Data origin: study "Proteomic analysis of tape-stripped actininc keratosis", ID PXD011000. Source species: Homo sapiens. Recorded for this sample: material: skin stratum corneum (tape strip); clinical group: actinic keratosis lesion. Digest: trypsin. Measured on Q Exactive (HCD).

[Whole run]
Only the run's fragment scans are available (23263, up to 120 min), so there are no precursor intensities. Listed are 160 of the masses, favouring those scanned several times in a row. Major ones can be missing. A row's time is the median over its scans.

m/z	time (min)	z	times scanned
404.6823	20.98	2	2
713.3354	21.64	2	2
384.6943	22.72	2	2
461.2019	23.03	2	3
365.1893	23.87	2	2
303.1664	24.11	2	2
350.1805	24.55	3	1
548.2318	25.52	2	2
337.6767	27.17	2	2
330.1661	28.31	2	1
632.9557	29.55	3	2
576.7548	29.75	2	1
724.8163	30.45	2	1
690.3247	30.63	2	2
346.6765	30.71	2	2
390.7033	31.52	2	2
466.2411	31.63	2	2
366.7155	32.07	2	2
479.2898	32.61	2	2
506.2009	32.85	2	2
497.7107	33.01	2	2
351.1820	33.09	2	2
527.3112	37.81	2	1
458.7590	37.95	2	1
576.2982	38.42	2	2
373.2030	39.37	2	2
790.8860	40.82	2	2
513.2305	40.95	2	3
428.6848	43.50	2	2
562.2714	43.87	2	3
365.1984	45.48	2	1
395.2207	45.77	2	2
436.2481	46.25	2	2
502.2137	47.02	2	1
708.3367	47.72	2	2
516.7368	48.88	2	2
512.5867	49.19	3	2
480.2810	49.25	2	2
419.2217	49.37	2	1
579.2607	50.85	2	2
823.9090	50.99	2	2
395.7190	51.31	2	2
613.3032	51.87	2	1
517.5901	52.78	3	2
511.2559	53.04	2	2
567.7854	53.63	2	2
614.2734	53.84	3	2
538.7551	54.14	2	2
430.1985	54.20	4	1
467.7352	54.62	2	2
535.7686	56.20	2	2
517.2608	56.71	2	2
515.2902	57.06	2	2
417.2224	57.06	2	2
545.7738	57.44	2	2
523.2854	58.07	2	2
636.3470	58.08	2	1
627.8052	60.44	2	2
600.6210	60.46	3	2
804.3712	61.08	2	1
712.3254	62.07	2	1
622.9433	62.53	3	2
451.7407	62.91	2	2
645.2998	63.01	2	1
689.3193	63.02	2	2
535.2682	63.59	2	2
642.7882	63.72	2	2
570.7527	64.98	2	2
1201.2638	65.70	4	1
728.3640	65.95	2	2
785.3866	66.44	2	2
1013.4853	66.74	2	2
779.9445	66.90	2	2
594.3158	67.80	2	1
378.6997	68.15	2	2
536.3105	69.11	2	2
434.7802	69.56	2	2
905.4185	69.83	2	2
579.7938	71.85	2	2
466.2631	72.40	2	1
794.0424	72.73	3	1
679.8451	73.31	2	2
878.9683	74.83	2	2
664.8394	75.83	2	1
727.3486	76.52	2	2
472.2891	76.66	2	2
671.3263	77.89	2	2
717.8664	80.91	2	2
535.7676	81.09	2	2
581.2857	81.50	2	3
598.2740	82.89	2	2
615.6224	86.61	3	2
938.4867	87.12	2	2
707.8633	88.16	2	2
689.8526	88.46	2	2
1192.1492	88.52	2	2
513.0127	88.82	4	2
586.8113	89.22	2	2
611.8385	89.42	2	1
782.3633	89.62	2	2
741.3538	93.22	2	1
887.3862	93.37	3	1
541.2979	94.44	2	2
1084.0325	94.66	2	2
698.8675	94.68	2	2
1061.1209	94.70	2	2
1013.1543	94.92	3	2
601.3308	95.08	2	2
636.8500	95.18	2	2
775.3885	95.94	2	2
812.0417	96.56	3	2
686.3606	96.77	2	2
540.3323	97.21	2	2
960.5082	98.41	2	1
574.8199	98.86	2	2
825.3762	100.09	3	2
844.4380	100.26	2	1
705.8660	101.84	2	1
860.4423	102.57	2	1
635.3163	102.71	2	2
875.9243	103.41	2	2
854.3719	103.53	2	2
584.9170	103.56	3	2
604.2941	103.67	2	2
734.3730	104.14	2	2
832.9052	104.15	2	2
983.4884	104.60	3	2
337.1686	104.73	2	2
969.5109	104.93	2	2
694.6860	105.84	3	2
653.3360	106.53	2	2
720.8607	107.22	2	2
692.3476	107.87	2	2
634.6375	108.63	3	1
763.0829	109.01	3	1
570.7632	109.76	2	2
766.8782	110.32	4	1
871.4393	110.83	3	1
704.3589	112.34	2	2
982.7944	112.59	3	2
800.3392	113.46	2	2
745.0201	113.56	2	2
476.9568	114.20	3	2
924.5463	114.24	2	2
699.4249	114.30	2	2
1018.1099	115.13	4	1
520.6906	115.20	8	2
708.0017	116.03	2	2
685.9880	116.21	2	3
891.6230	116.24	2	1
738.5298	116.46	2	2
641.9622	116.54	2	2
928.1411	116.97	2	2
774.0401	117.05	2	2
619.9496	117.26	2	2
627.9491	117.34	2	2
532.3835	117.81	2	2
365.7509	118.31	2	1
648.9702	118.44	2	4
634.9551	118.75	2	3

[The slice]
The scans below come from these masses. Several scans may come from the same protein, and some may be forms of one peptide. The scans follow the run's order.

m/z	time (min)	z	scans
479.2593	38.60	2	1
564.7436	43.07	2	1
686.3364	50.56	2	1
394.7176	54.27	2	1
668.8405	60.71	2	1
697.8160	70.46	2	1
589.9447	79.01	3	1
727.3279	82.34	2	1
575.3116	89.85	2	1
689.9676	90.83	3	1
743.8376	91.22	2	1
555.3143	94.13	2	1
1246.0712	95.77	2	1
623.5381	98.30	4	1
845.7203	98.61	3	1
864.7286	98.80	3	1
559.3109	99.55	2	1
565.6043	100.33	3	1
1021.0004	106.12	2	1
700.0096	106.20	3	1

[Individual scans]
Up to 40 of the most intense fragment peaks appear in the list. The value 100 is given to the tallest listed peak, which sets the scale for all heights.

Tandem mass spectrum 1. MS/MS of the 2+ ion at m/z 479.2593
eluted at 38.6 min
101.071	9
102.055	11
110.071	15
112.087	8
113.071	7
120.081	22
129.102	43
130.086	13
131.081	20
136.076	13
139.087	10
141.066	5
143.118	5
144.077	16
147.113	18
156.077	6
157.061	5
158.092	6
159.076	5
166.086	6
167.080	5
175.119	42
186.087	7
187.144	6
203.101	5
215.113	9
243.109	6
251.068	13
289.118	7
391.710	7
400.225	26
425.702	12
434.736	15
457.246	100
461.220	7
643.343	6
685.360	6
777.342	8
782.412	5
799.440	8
Peptide candidates: no reliable match

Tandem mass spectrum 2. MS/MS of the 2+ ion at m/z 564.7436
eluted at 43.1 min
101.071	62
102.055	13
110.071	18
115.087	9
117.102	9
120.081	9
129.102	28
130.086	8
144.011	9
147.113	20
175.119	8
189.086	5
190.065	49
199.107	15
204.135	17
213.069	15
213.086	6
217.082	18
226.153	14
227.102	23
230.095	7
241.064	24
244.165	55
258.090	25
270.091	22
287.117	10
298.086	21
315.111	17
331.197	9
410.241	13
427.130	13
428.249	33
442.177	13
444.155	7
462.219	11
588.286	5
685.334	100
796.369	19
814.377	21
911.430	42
Peptide candidates:
* [Carbamidomethyl]-C[Carbamidomethyl]PEPC[Carbamidomethyl]PPSK: 85%
Fragment assignments: 102.055 -> imm. E; 129.102 -> y1-18; 130.086 -> y1-17; 147.113 -> y1; 190.065 -> a1; 199.107 -> internal PE-28; 227.102 -> internal PE; 230.095 -> internal PC[Carbamidomethyl]-28; 258.090 -> internal PC[Carbamidomethyl]; 287.117 -> a2; 315.111 -> b2; 331.197 -> y3; 410.241 -> y4-18; 428.249 -> y4; 442.177 -> internal C[Carbamidomethyl]PPS; 444.155 -> b3; 588.286 -> y5; 685.334 -> y6; 796.369 -> y7-18; 814.377 -> y7; 911.430 -> y8

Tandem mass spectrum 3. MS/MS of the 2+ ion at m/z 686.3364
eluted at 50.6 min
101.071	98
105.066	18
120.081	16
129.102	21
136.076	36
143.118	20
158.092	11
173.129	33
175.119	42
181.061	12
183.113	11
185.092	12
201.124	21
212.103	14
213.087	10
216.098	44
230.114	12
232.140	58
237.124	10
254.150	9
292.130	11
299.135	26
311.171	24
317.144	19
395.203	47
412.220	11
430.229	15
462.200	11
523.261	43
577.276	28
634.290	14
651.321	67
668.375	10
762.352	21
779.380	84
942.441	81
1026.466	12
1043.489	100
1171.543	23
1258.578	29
Peptide candidates:
* ISQTYQQQYGR: 99%
Fragment assignments: 101.071 -> imm. Q; 136.076 -> imm. Y; 158.092 -> y1-17; 173.129 -> a2; 175.119 -> y1; 183.113 -> b2-18; 201.124 -> b2; 212.103 -> internal QT-18; 216.098 -> internal SQ; 230.114 -> internal QT; 232.140 -> y2; 292.130 -> internal YQ; 299.135 -> internal SQT-18; 311.171 -> b3-18; 317.144 -> internal SQT; 395.203 -> y3; 412.220 -> b4-18; 430.229 -> b4; 523.261 -> y4; 577.276 -> y9-18(2+); 634.290 -> y5-17; 651.321 -> y5; 762.352 -> y6-17; 779.380 -> y6; 942.441 -> y7; 1026.466 -> y8-17; 1043.489 -> y8; 1171.543 -> y9; 1258.578 -> y10

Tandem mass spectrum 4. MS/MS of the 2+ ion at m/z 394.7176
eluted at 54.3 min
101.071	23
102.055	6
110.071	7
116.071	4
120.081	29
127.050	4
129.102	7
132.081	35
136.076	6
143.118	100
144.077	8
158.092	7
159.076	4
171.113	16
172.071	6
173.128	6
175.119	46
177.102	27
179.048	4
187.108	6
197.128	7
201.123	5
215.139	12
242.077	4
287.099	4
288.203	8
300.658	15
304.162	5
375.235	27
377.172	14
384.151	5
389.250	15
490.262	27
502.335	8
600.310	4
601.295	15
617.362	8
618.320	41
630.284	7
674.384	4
Peptide candidates:
* [Carbamidomethyl]-GGDITLR: 85%
* GLQDSIR: 10%
Fragment assignments (top candidate): 144.077 -> a2; 158.092 -> y1-17; 172.071 -> b2; 175.119 -> y1; 287.099 -> b3; 288.203 -> y2; 389.250 -> y3; 502.335 -> y4; 617.362 -> y5; 674.384 -> y6

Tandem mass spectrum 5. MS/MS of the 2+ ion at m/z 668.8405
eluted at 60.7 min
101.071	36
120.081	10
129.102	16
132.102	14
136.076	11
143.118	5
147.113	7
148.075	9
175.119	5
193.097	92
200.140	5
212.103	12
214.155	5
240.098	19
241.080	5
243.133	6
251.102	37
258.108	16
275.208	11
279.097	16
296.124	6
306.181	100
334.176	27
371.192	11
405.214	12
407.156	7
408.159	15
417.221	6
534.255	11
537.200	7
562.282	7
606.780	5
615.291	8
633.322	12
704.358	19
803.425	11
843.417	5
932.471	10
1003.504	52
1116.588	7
Peptide candidates:
* [Carbamidomethyl]-YLAEVAAGDDKK: 80%
Fragment assignments: 129.102 -> y1-18; 136.076 -> imm. Y; 147.113 -> y1; 193.097 -> a1; 275.208 -> y2; 306.181 -> a2; 334.176 -> b2; 371.192 -> internal AEVA; 405.214 -> b3; 534.255 -> b4; 562.282 -> y5; 633.322 -> b5; 704.358 -> b6; 803.425 -> y8; 932.471 -> y9; 1003.504 -> y10; 1116.588 -> y11

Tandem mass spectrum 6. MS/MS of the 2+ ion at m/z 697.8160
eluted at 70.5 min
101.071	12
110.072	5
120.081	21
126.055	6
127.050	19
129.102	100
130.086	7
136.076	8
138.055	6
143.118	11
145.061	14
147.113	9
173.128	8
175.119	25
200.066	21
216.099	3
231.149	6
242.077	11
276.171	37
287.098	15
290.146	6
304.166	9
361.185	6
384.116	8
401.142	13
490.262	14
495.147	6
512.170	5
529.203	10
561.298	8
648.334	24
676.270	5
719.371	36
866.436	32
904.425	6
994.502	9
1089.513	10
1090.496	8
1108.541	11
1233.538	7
Peptide candidates:
* [Carbamidomethyl]-DNNQFASASLDR: 60%
* D[Carbamidomethyl]NNQFASASLDR: 5%
Fragment assignments (top candidate): 101.071 -> imm. Q; 120.081 -> imm. F; 145.061 -> a1; 175.119 -> y1; 287.098 -> b2; 290.146 -> y2; 384.116 -> b3-17; 401.142 -> b3; 490.262 -> y4; 512.170 -> b4-17; 529.203 -> b4; 561.298 -> y5; 648.334 -> y6; 676.270 -> b5; 719.371 -> y7; 866.436 -> y8; 994.502 -> y9; 1108.541 -> y10

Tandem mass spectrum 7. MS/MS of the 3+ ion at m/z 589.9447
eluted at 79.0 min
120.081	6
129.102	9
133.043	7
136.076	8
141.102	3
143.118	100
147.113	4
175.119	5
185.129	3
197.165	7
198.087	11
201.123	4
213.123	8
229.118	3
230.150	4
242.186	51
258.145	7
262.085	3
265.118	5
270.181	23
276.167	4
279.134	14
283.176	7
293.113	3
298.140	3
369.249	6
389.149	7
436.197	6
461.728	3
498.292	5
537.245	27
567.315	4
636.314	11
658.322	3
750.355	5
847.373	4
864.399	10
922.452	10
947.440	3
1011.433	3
Peptide candidates:
* [Carbamidomethyl]-LVVEC[Carbamidomethyl]VM[Oxidation]NNVTC[Carbamidomethyl]TR: 70%
Fragment assignments: 133.043 -> imm. C(cam); 143.118 -> a1; 175.119 -> y1; 201.123 -> internal VT; 229.118 -> internal VE; 242.186 -> a2; 262.085 -> internal M[Oxidation]N; 270.181 -> b2; 276.167 -> y2; 369.249 -> b3; 389.149 -> internal VEC[Carbamidomethyl]; 436.197 -> y3; 498.292 -> b4; 537.245 -> y4; 636.314 -> y5; 658.322 -> b5; 750.355 -> y6; 847.373 -> y7-17; 864.399 -> y7; 947.440 -> y8-64; 1011.433 -> y8

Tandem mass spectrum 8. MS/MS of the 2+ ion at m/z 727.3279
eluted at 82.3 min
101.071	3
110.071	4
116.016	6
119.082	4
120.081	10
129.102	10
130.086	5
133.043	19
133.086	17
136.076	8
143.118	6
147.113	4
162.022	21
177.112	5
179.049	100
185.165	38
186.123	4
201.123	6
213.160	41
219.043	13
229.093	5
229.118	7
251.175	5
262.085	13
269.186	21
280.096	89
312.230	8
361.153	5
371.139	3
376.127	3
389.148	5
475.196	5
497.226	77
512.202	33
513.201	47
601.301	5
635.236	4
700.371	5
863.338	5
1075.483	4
Peptide candidates:
* LVVEC[Carbamidomethyl]VM[Oxidation]NNVTC[Carbamidomethyl]: 99%
Fragment assignments: 133.043 -> imm. C(cam); 179.049 -> y1; 185.165 -> a2; 201.123 -> internal VT; 213.160 -> b2; 229.093 -> internal NN; 229.118 -> internal VE; 262.085 -> y2-18; 280.096 -> y2; 312.230 -> b3; 361.153 -> y3-18; 371.139 -> internal VEC[Carbamidomethyl]-18; 376.127 -> internal M[Oxidation]NN; 389.148 -> internal VEC[Carbamidomethyl]; 475.196 -> y4-18; 601.301 -> b5; 700.371 -> b6; 1075.483 -> b9

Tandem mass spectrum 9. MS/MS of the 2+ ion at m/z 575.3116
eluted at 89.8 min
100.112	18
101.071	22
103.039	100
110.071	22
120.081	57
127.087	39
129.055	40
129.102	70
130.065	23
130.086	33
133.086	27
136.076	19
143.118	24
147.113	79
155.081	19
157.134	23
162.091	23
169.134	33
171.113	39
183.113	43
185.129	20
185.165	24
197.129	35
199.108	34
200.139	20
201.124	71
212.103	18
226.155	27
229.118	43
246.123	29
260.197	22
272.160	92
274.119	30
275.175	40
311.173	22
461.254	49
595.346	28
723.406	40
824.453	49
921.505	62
Peptide candidates:
* LDPTQTSFLK: 99%
Fragment assignments: 101.071 -> imm. Q; 120.081 -> imm. F; 129.102 -> y1-18; 130.086 -> y1-17; 147.113 -> y1; 201.124 -> a2; 229.118 -> b2; 260.197 -> y2; 461.254 -> y8(2+); 595.346 -> y5; 723.406 -> y6; 824.453 -> y7; 921.505 -> y8

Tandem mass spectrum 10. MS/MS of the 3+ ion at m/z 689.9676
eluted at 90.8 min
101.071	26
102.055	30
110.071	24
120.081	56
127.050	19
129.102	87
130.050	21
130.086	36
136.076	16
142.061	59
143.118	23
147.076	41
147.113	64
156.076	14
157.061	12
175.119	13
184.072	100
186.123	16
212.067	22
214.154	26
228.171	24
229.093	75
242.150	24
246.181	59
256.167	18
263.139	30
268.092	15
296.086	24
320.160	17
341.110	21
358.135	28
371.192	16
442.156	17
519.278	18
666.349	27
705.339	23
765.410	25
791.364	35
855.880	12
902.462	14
Peptide candidates:
* [Carbamidomethyl]-GNEEGDSSGFEHVFSGEVK: 65%
Fragment assignments: 102.055 -> imm. E; 110.071 -> imm. H; 120.081 -> imm. F; 129.102 -> y1-18; 130.086 -> y1-17; 147.113 -> y1; 212.067 -> b2-17; 228.171 -> y2-18; 229.093 -> b2; 246.181 -> y2; 341.110 -> b3-17; 358.135 -> b3; 519.278 -> y5; 666.349 -> y6; 705.339 -> y13(2+); 765.410 -> y7; 791.364 -> y15(2+); 855.880 -> y16(2+)

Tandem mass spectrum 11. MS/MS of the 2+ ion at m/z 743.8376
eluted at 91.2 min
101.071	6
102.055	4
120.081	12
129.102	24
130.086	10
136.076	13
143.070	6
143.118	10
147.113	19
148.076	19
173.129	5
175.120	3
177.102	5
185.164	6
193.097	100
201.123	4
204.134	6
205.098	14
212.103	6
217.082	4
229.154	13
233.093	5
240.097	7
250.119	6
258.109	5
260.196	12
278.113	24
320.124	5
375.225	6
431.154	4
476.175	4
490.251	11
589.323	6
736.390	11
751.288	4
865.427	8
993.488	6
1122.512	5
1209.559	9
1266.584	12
Peptide candidates:
* [Carbamidomethyl]-YGSEQEFVDDLK: 85%
Fragment assignments: 101.071 -> imm. Q; 102.055 -> imm. E; 120.081 -> imm. F; 129.102 -> y1-18; 130.086 -> y1-17; 136.076 -> imm. Y; 147.113 -> y1; 193.097 -> a1; 217.082 -> internal SE; 240.097 -> internal EQ-18; 250.119 -> a2; 258.109 -> internal EQ; 260.196 -> y2; 278.113 -> b2; 375.225 -> y3; 476.175 -> b4-18; 490.251 -> y4; 589.323 -> y5; 736.390 -> y6; 751.288 -> b6; 865.427 -> y7; 993.488 -> y8; 1209.559 -> y10; 1266.584 -> y11

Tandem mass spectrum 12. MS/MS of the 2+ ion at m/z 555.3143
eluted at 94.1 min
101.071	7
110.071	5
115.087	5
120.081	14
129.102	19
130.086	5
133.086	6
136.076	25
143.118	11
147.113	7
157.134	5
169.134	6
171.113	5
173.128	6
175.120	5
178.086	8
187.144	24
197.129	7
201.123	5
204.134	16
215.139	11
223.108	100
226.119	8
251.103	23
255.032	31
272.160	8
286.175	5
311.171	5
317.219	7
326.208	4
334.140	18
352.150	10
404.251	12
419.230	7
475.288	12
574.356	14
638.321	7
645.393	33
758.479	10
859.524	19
Peptide candidates:
* SYTIAVASLGK: 99%
Fragment assignments: 129.102 -> y1-18; 130.086 -> y1-17; 136.076 -> imm. Y; 143.118 -> internal AV-28; 147.113 -> y1; 171.113 -> internal AV; 173.128 -> internal SL-28; 187.144 -> internal TI-28; 197.129 -> internal TI-18; 201.123 -> internal SL; 204.134 -> y2; 215.139 -> internal TI; 223.108 -> a2; 251.103 -> b2; 272.160 -> internal ASL; 286.175 -> internal TIA; 317.219 -> y3; 334.140 -> b3-18; 352.150 -> b3; 404.251 -> y4; 475.288 -> y5; 574.356 -> y6; 645.393 -> y7; 758.479 -> y8; 859.524 -> y9

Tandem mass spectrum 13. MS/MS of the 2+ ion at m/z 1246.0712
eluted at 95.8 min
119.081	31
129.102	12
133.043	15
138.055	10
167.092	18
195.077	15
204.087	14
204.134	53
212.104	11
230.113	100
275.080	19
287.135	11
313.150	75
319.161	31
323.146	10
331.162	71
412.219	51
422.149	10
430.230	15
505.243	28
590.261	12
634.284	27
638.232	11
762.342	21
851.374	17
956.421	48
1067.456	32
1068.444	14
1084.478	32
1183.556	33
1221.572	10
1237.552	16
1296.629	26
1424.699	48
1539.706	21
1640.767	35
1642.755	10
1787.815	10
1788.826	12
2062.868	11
Peptide candidates:
* TQTVC[Carbamidomethyl]NFTDGALVQH[Carbamidomethyl]QEWDGK: 90%
Fragment assignments: 129.102 -> y1-18; 133.043 -> imm. C(cam); 204.134 -> y2; 212.104 -> b2-18; 230.113 -> b2; 275.080 -> internal C[Carbamidomethyl]N; 313.150 -> b3-18; 319.161 -> y3; 323.146 -> internal QH[Carbamidomethyl]; 331.162 -> b3; 412.219 -> b4-18; 422.149 -> internal C[Carbamidomethyl]NF; 430.230 -> b4; 505.243 -> y4; 590.261 -> b5; 634.284 -> y5; 762.342 -> y6; 851.374 -> b7; 956.421 -> y7; 1067.456 -> b9; 1084.478 -> y8; 1183.556 -> y9; 1237.552 -> parent-17(2+); 1296.629 -> y10; 1424.699 -> y12; 1539.706 -> y13; 1640.767 -> y14

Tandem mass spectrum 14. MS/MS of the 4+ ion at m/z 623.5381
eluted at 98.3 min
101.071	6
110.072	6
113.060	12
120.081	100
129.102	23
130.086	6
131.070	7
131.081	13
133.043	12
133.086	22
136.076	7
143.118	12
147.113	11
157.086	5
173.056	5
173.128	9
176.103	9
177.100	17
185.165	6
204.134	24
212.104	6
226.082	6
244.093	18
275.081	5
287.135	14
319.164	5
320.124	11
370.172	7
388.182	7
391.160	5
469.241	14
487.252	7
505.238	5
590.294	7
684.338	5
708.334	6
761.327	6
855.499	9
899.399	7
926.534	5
Same neutral mass as scan 13, at another charge, but 3 min later. A modification may sit on another residue here, which would move the fragments between the two sites. The peaks in common include scan 13's y2, y3 and y4.
Peptide candidates:
* [Carbamidomethyl]-TQTVC[Carbamidomethyl]NFTDGALVQHQEWDGK: 70%
Fragment assignments: 101.071 -> imm. Q; 110.072 -> imm. H; 120.081 -> imm. F; 129.102 -> y1-18; 130.086 -> y1-17; 131.081 -> a1; 133.043 -> imm. C(cam); 147.113 -> y1; 173.056 -> internal DG; 204.134 -> y2; 244.093 -> internal DGA; 275.081 -> internal C[Carbamidomethyl]N; 287.135 -> b2; 319.164 -> y3; 370.172 -> b3-18; 388.182 -> b3; 469.241 -> b4-18; 487.252 -> b4; 505.238 -> y4; 684.338 -> y12(2+); 761.327 -> b6; 899.399 -> y7

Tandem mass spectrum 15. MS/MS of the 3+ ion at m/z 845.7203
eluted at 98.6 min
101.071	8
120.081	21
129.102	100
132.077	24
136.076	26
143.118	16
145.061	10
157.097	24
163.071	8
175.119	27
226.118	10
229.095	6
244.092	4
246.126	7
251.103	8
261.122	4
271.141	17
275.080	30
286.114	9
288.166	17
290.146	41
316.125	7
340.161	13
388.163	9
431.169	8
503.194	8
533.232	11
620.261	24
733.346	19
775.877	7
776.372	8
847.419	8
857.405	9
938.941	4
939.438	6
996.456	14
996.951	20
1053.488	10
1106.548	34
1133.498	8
Peptide candidates:
* GVNC[Carbamidomethyl]IDYYSGGDKPYLISGADDR: 99%
Fragment assignments: 129.102 -> a2; 136.076 -> imm. Y; 145.061 -> internal SG; 157.097 -> b2; 175.119 -> y1; 244.092 -> internal GAD; 251.103 -> internal YS; 261.122 -> internal PY; 271.141 -> b3; 275.080 -> internal NC[Carbamidomethyl]; 290.146 -> y2; 388.163 -> internal NC[Carbamidomethyl]I; 431.169 -> b4; 503.194 -> internal NC[Carbamidomethyl]ID; 533.232 -> y5; 620.261 -> y6; 733.346 -> y7; 775.877 -> y15(2+); 776.372 -> y15(2+) iso1; 857.405 -> y16(2+); 938.941 -> y17(2+); 939.438 -> y17(2+) iso1; 996.456 -> y18(2+); 996.951 -> y18(2+) iso1; 1106.548 -> y10

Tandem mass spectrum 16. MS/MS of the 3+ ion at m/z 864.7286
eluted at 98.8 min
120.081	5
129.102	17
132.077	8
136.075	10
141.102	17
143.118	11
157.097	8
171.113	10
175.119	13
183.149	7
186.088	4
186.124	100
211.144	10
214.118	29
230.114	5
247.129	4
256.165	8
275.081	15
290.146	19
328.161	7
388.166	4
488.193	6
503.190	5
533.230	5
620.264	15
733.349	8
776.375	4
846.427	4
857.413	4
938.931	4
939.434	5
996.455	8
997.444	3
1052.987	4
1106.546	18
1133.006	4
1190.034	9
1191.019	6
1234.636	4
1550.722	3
Relative to scan 15, this peptide measures about 57.02 Da heavier. The peaks in common include scan 15's y2, y5, y6, y7, y10, y16(2+), y17(2+) and y18(2+). Shifted by that mass: scan 15's b2 to 214.118, b3 to 328.161, b4 to 488.193.
Peptide candidates:
* [Carbamidomethyl]-GVNC[Carbamidomethyl]IDYYSGGDKPYLISGADDR: 70%
Fragment assignments: 136.075 -> imm. Y; 175.119 -> y1; 186.124 -> a2; 214.118 -> b2; 275.081 -> internal NC[Carbamidomethyl]; 290.146 -> y2; 328.161 -> b3; 388.166 -> internal NC[Carbamidomethyl]I; 488.193 -> b4; 503.190 -> internal NC[Carbamidomethyl]ID; 533.230 -> y5; 620.264 -> y6; 733.349 -> y7; 846.427 -> y8; 857.413 -> y16(2+); 938.931 -> y17(2+); 939.434 -> y17(2+) iso1; 996.455 -> y18(2+); 1052.987 -> y19(2+); 1106.546 -> y10; 1133.006 -> y20(2+); 1190.034 -> y21(2+); 1234.636 -> y11; 1550.722 -> y15

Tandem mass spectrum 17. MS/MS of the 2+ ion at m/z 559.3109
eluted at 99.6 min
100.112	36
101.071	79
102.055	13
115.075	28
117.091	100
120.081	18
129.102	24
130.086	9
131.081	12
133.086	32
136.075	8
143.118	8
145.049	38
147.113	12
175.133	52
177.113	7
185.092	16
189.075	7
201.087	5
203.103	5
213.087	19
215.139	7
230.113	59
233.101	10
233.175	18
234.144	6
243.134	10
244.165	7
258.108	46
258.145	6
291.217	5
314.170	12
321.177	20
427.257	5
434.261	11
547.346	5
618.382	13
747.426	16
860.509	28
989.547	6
Peptide candidates:
* [Carbamidomethyl]-AELEALLSSK: 80%
Fragment assignments: 101.071 -> a1; 102.055 -> imm. E; 129.102 -> y1-18; 130.086 -> y1-17; 147.113 -> y1; 230.113 -> a2; 234.144 -> y2; 258.108 -> b2; 314.170 -> internal LEA; 321.177 -> y3; 427.257 -> internal LEAL; 434.261 -> y4; 547.346 -> y5; 618.382 -> y6; 747.426 -> y7; 860.509 -> y8; 989.547 -> y9

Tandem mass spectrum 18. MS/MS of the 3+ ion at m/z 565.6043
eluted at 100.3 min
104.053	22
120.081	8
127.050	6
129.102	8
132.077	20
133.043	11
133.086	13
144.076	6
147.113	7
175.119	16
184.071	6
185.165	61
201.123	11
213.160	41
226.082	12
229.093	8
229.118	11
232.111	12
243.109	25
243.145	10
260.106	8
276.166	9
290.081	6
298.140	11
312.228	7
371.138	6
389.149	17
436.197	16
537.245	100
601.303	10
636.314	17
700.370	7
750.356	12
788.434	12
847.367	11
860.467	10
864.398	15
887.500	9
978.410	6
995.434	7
Against scan 8, the neutral mass is about 241.15 Da heavier. Recurring here: that scan's b2, b3, b5 and b6.
Peptide candidates:
* LVVEC[Carbamidomethyl]VMNNVTC[Carbamidomethyl]TR: 99%
Fragment assignments: 104.053 -> imm. M; 133.043 -> imm. C(cam); 175.119 -> y1; 185.165 -> a2; 201.123 -> internal VT; 213.160 -> b2; 229.093 -> internal NN; 229.118 -> internal VE; 232.111 -> internal C[Carbamidomethyl]V-28; 260.106 -> internal C[Carbamidomethyl]V; 276.166 -> y2; 290.081 -> internal EC[Carbamidomethyl]; 312.228 -> b3; 371.138 -> internal VEC[Carbamidomethyl]-18; 389.149 -> internal VEC[Carbamidomethyl]; 436.197 -> y3; 537.245 -> y4; 601.303 -> b5; 636.314 -> y5; 700.370 -> b6; 750.356 -> y6; 847.367 -> y7-17; 864.398 -> y7; 978.410 -> y8-17; 995.434 -> y8

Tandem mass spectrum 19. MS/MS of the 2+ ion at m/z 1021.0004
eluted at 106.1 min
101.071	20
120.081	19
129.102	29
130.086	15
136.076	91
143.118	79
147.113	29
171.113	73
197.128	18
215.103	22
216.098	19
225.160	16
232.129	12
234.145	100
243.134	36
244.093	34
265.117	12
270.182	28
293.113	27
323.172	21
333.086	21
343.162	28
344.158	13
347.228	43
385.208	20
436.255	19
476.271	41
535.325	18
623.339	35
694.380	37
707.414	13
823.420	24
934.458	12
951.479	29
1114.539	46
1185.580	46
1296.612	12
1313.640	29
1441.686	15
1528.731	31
Peptide candidates:
* GIVDQSQQAYQEAFEISK: 99%
Fragment assignments: 101.071 -> imm. Q; 120.081 -> imm. F; 129.102 -> y1-18; 130.086 -> y1-17; 136.076 -> imm. Y; 143.118 -> a2; 147.113 -> y1; 171.113 -> b2; 215.103 -> internal VD; 216.098 -> internal QS; 234.145 -> y2; 243.134 -> internal EI; 244.093 -> internal DQ; 270.182 -> b3; 343.162 -> internal VDQ; 344.158 -> internal QSQ; 347.228 -> y3; 385.208 -> b4; 476.271 -> y4; 623.339 -> y5; 694.380 -> y6; 823.420 -> y7; 934.458 -> y8-17; 951.479 -> y8; 1114.539 -> y9; 1185.580 -> y10; 1296.612 -> y11-17; 1313.640 -> y11; 1441.686 -> y12; 1528.731 -> y13

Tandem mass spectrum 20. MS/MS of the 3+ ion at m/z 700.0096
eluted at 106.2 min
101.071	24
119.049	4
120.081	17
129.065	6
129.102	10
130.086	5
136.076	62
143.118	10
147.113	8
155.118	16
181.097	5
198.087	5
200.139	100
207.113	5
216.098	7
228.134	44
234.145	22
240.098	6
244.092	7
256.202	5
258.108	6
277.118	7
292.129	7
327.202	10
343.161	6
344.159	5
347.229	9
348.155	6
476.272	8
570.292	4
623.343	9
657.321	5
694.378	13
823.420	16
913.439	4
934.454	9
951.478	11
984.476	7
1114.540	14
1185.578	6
Relative to scan 19, the neutral mass is about 57.02 Da heavier. Recurring here: scan 19's y3, y4, y5, y6, y7, y8, y9 and y10. Moved by the same mass: that scan's b2 to 228.134, b3 to 327.202.
Peptide candidates:
* [Carbamidomethyl]-GIVDQSQQAYQEAFEISK: 70%
Fragment assignments: 101.071 -> imm. Q; 120.081 -> imm. F; 129.102 -> y1-18; 130.086 -> y1-17; 136.076 -> imm. Y; 147.113 -> y1; 198.087 -> internal QS-18; 200.139 -> a2; 216.098 -> internal QS; 228.134 -> b2; 234.145 -> y2; 240.098 -> internal QE-18; 244.092 -> internal DQ; 258.108 -> internal QE; 277.118 -> internal FE; 292.129 -> internal YQ; 327.202 -> b3; 343.161 -> internal VDQ; 344.159 -> internal QSQ; 347.229 -> y3; 348.155 -> internal EAF; 476.272 -> y4; 570.292 -> b5; 623.343 -> y5; 657.321 -> b6; 694.378 -> y6; 823.420 -> y7; 913.439 -> b8; 934.454 -> y8-17; 951.478 -> y8; 984.476 -> b9; 1114.540 -> y9; 1185.578 -> y10

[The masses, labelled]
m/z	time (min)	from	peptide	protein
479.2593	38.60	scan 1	unlabelled	-
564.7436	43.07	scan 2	[Carbamidomethyl]-C[Carbamidomethyl]PEPC[Carbamidomethyl]PPSK	SPRR2F
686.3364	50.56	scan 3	ISQTYQQQYGR	ANXA4
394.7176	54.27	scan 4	[Carbamidomethyl]-GGDITLR	NDRG2
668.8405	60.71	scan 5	[Carbamidomethyl]-YLAEVAAGDDKK (uncertain)	YWHAZ, if the peptide is right
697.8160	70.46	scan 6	[Carbamidomethyl]-DNNQFASASLDR (uncertain)	COPB2, if the peptide is right
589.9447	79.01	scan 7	[Carbamidomethyl]-LVVEC[Carbamidomethyl]VM[Oxidation]NNVTC[Carbamidomethyl]TR (uncertain)	FABP5, if the peptide is right
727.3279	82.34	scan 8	LVVEC[Carbamidomethyl]VM[Oxidation]NNVTC[Carbamidomethyl]	FABP5
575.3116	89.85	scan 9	LDPTQTSFLK	NDRG2
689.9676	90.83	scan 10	[Carbamidomethyl]-GNEEGDSSGFEHVFSGEVK (uncertain)	ENDOU, if the peptide is right
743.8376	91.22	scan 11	[Carbamidomethyl]-YGSEQEFVDDLK	ENDOU
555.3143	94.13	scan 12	SYTIAVASLGK	GLA
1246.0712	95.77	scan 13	TQTVC[Carbamidomethyl]NFTDGALVQH[Carbamidomethyl]QEWDGK	FABP5 (or a close relative)
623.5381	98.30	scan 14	[Carbamidomethyl]-TQTVC[Carbamidomethyl]NFTDGALVQHQEWDGK (uncertain)	FABP5 (or a close relative), if the peptide is right
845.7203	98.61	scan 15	GVNC[Carbamidomethyl]IDYYSGGDKPYLISGADDR	COPB2
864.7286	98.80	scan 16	[Carbamidomethyl]-GVNC[Carbamidomethyl]IDYYSGGDKPYLISGADDR (uncertain)	COPB2, if the peptide is right
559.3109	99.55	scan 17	[Carbamidomethyl]-AELEALLSSK (uncertain)	MYH14, if the peptide is right
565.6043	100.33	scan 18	LVVEC[Carbamidomethyl]VMNNVTC[Carbamidomethyl]TR	FABP5
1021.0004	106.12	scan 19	GIVDQSQQAYQEAFEISK	YWHAZ
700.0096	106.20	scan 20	[Carbamidomethyl]-GIVDQSQQAYQEAFEISK (uncertain)	YWHAZ, if the peptide is right

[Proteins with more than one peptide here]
- Scans 4 and 9: 2 peptides of Protein NDRG2 (NDRG2, Q9UN36). These scans cover residues 248-254 and 278-287 of its 371 residues.
- Scans 8, 13 and 18: 3 peptides of Fatty acid-binding protein 5 (FABP5, Q01469). These scans cover residues 83-103 and 116-129 of its 135 residues. 1 of the peptides could also come from a close relative. Scans 7 and 14 may belong here too.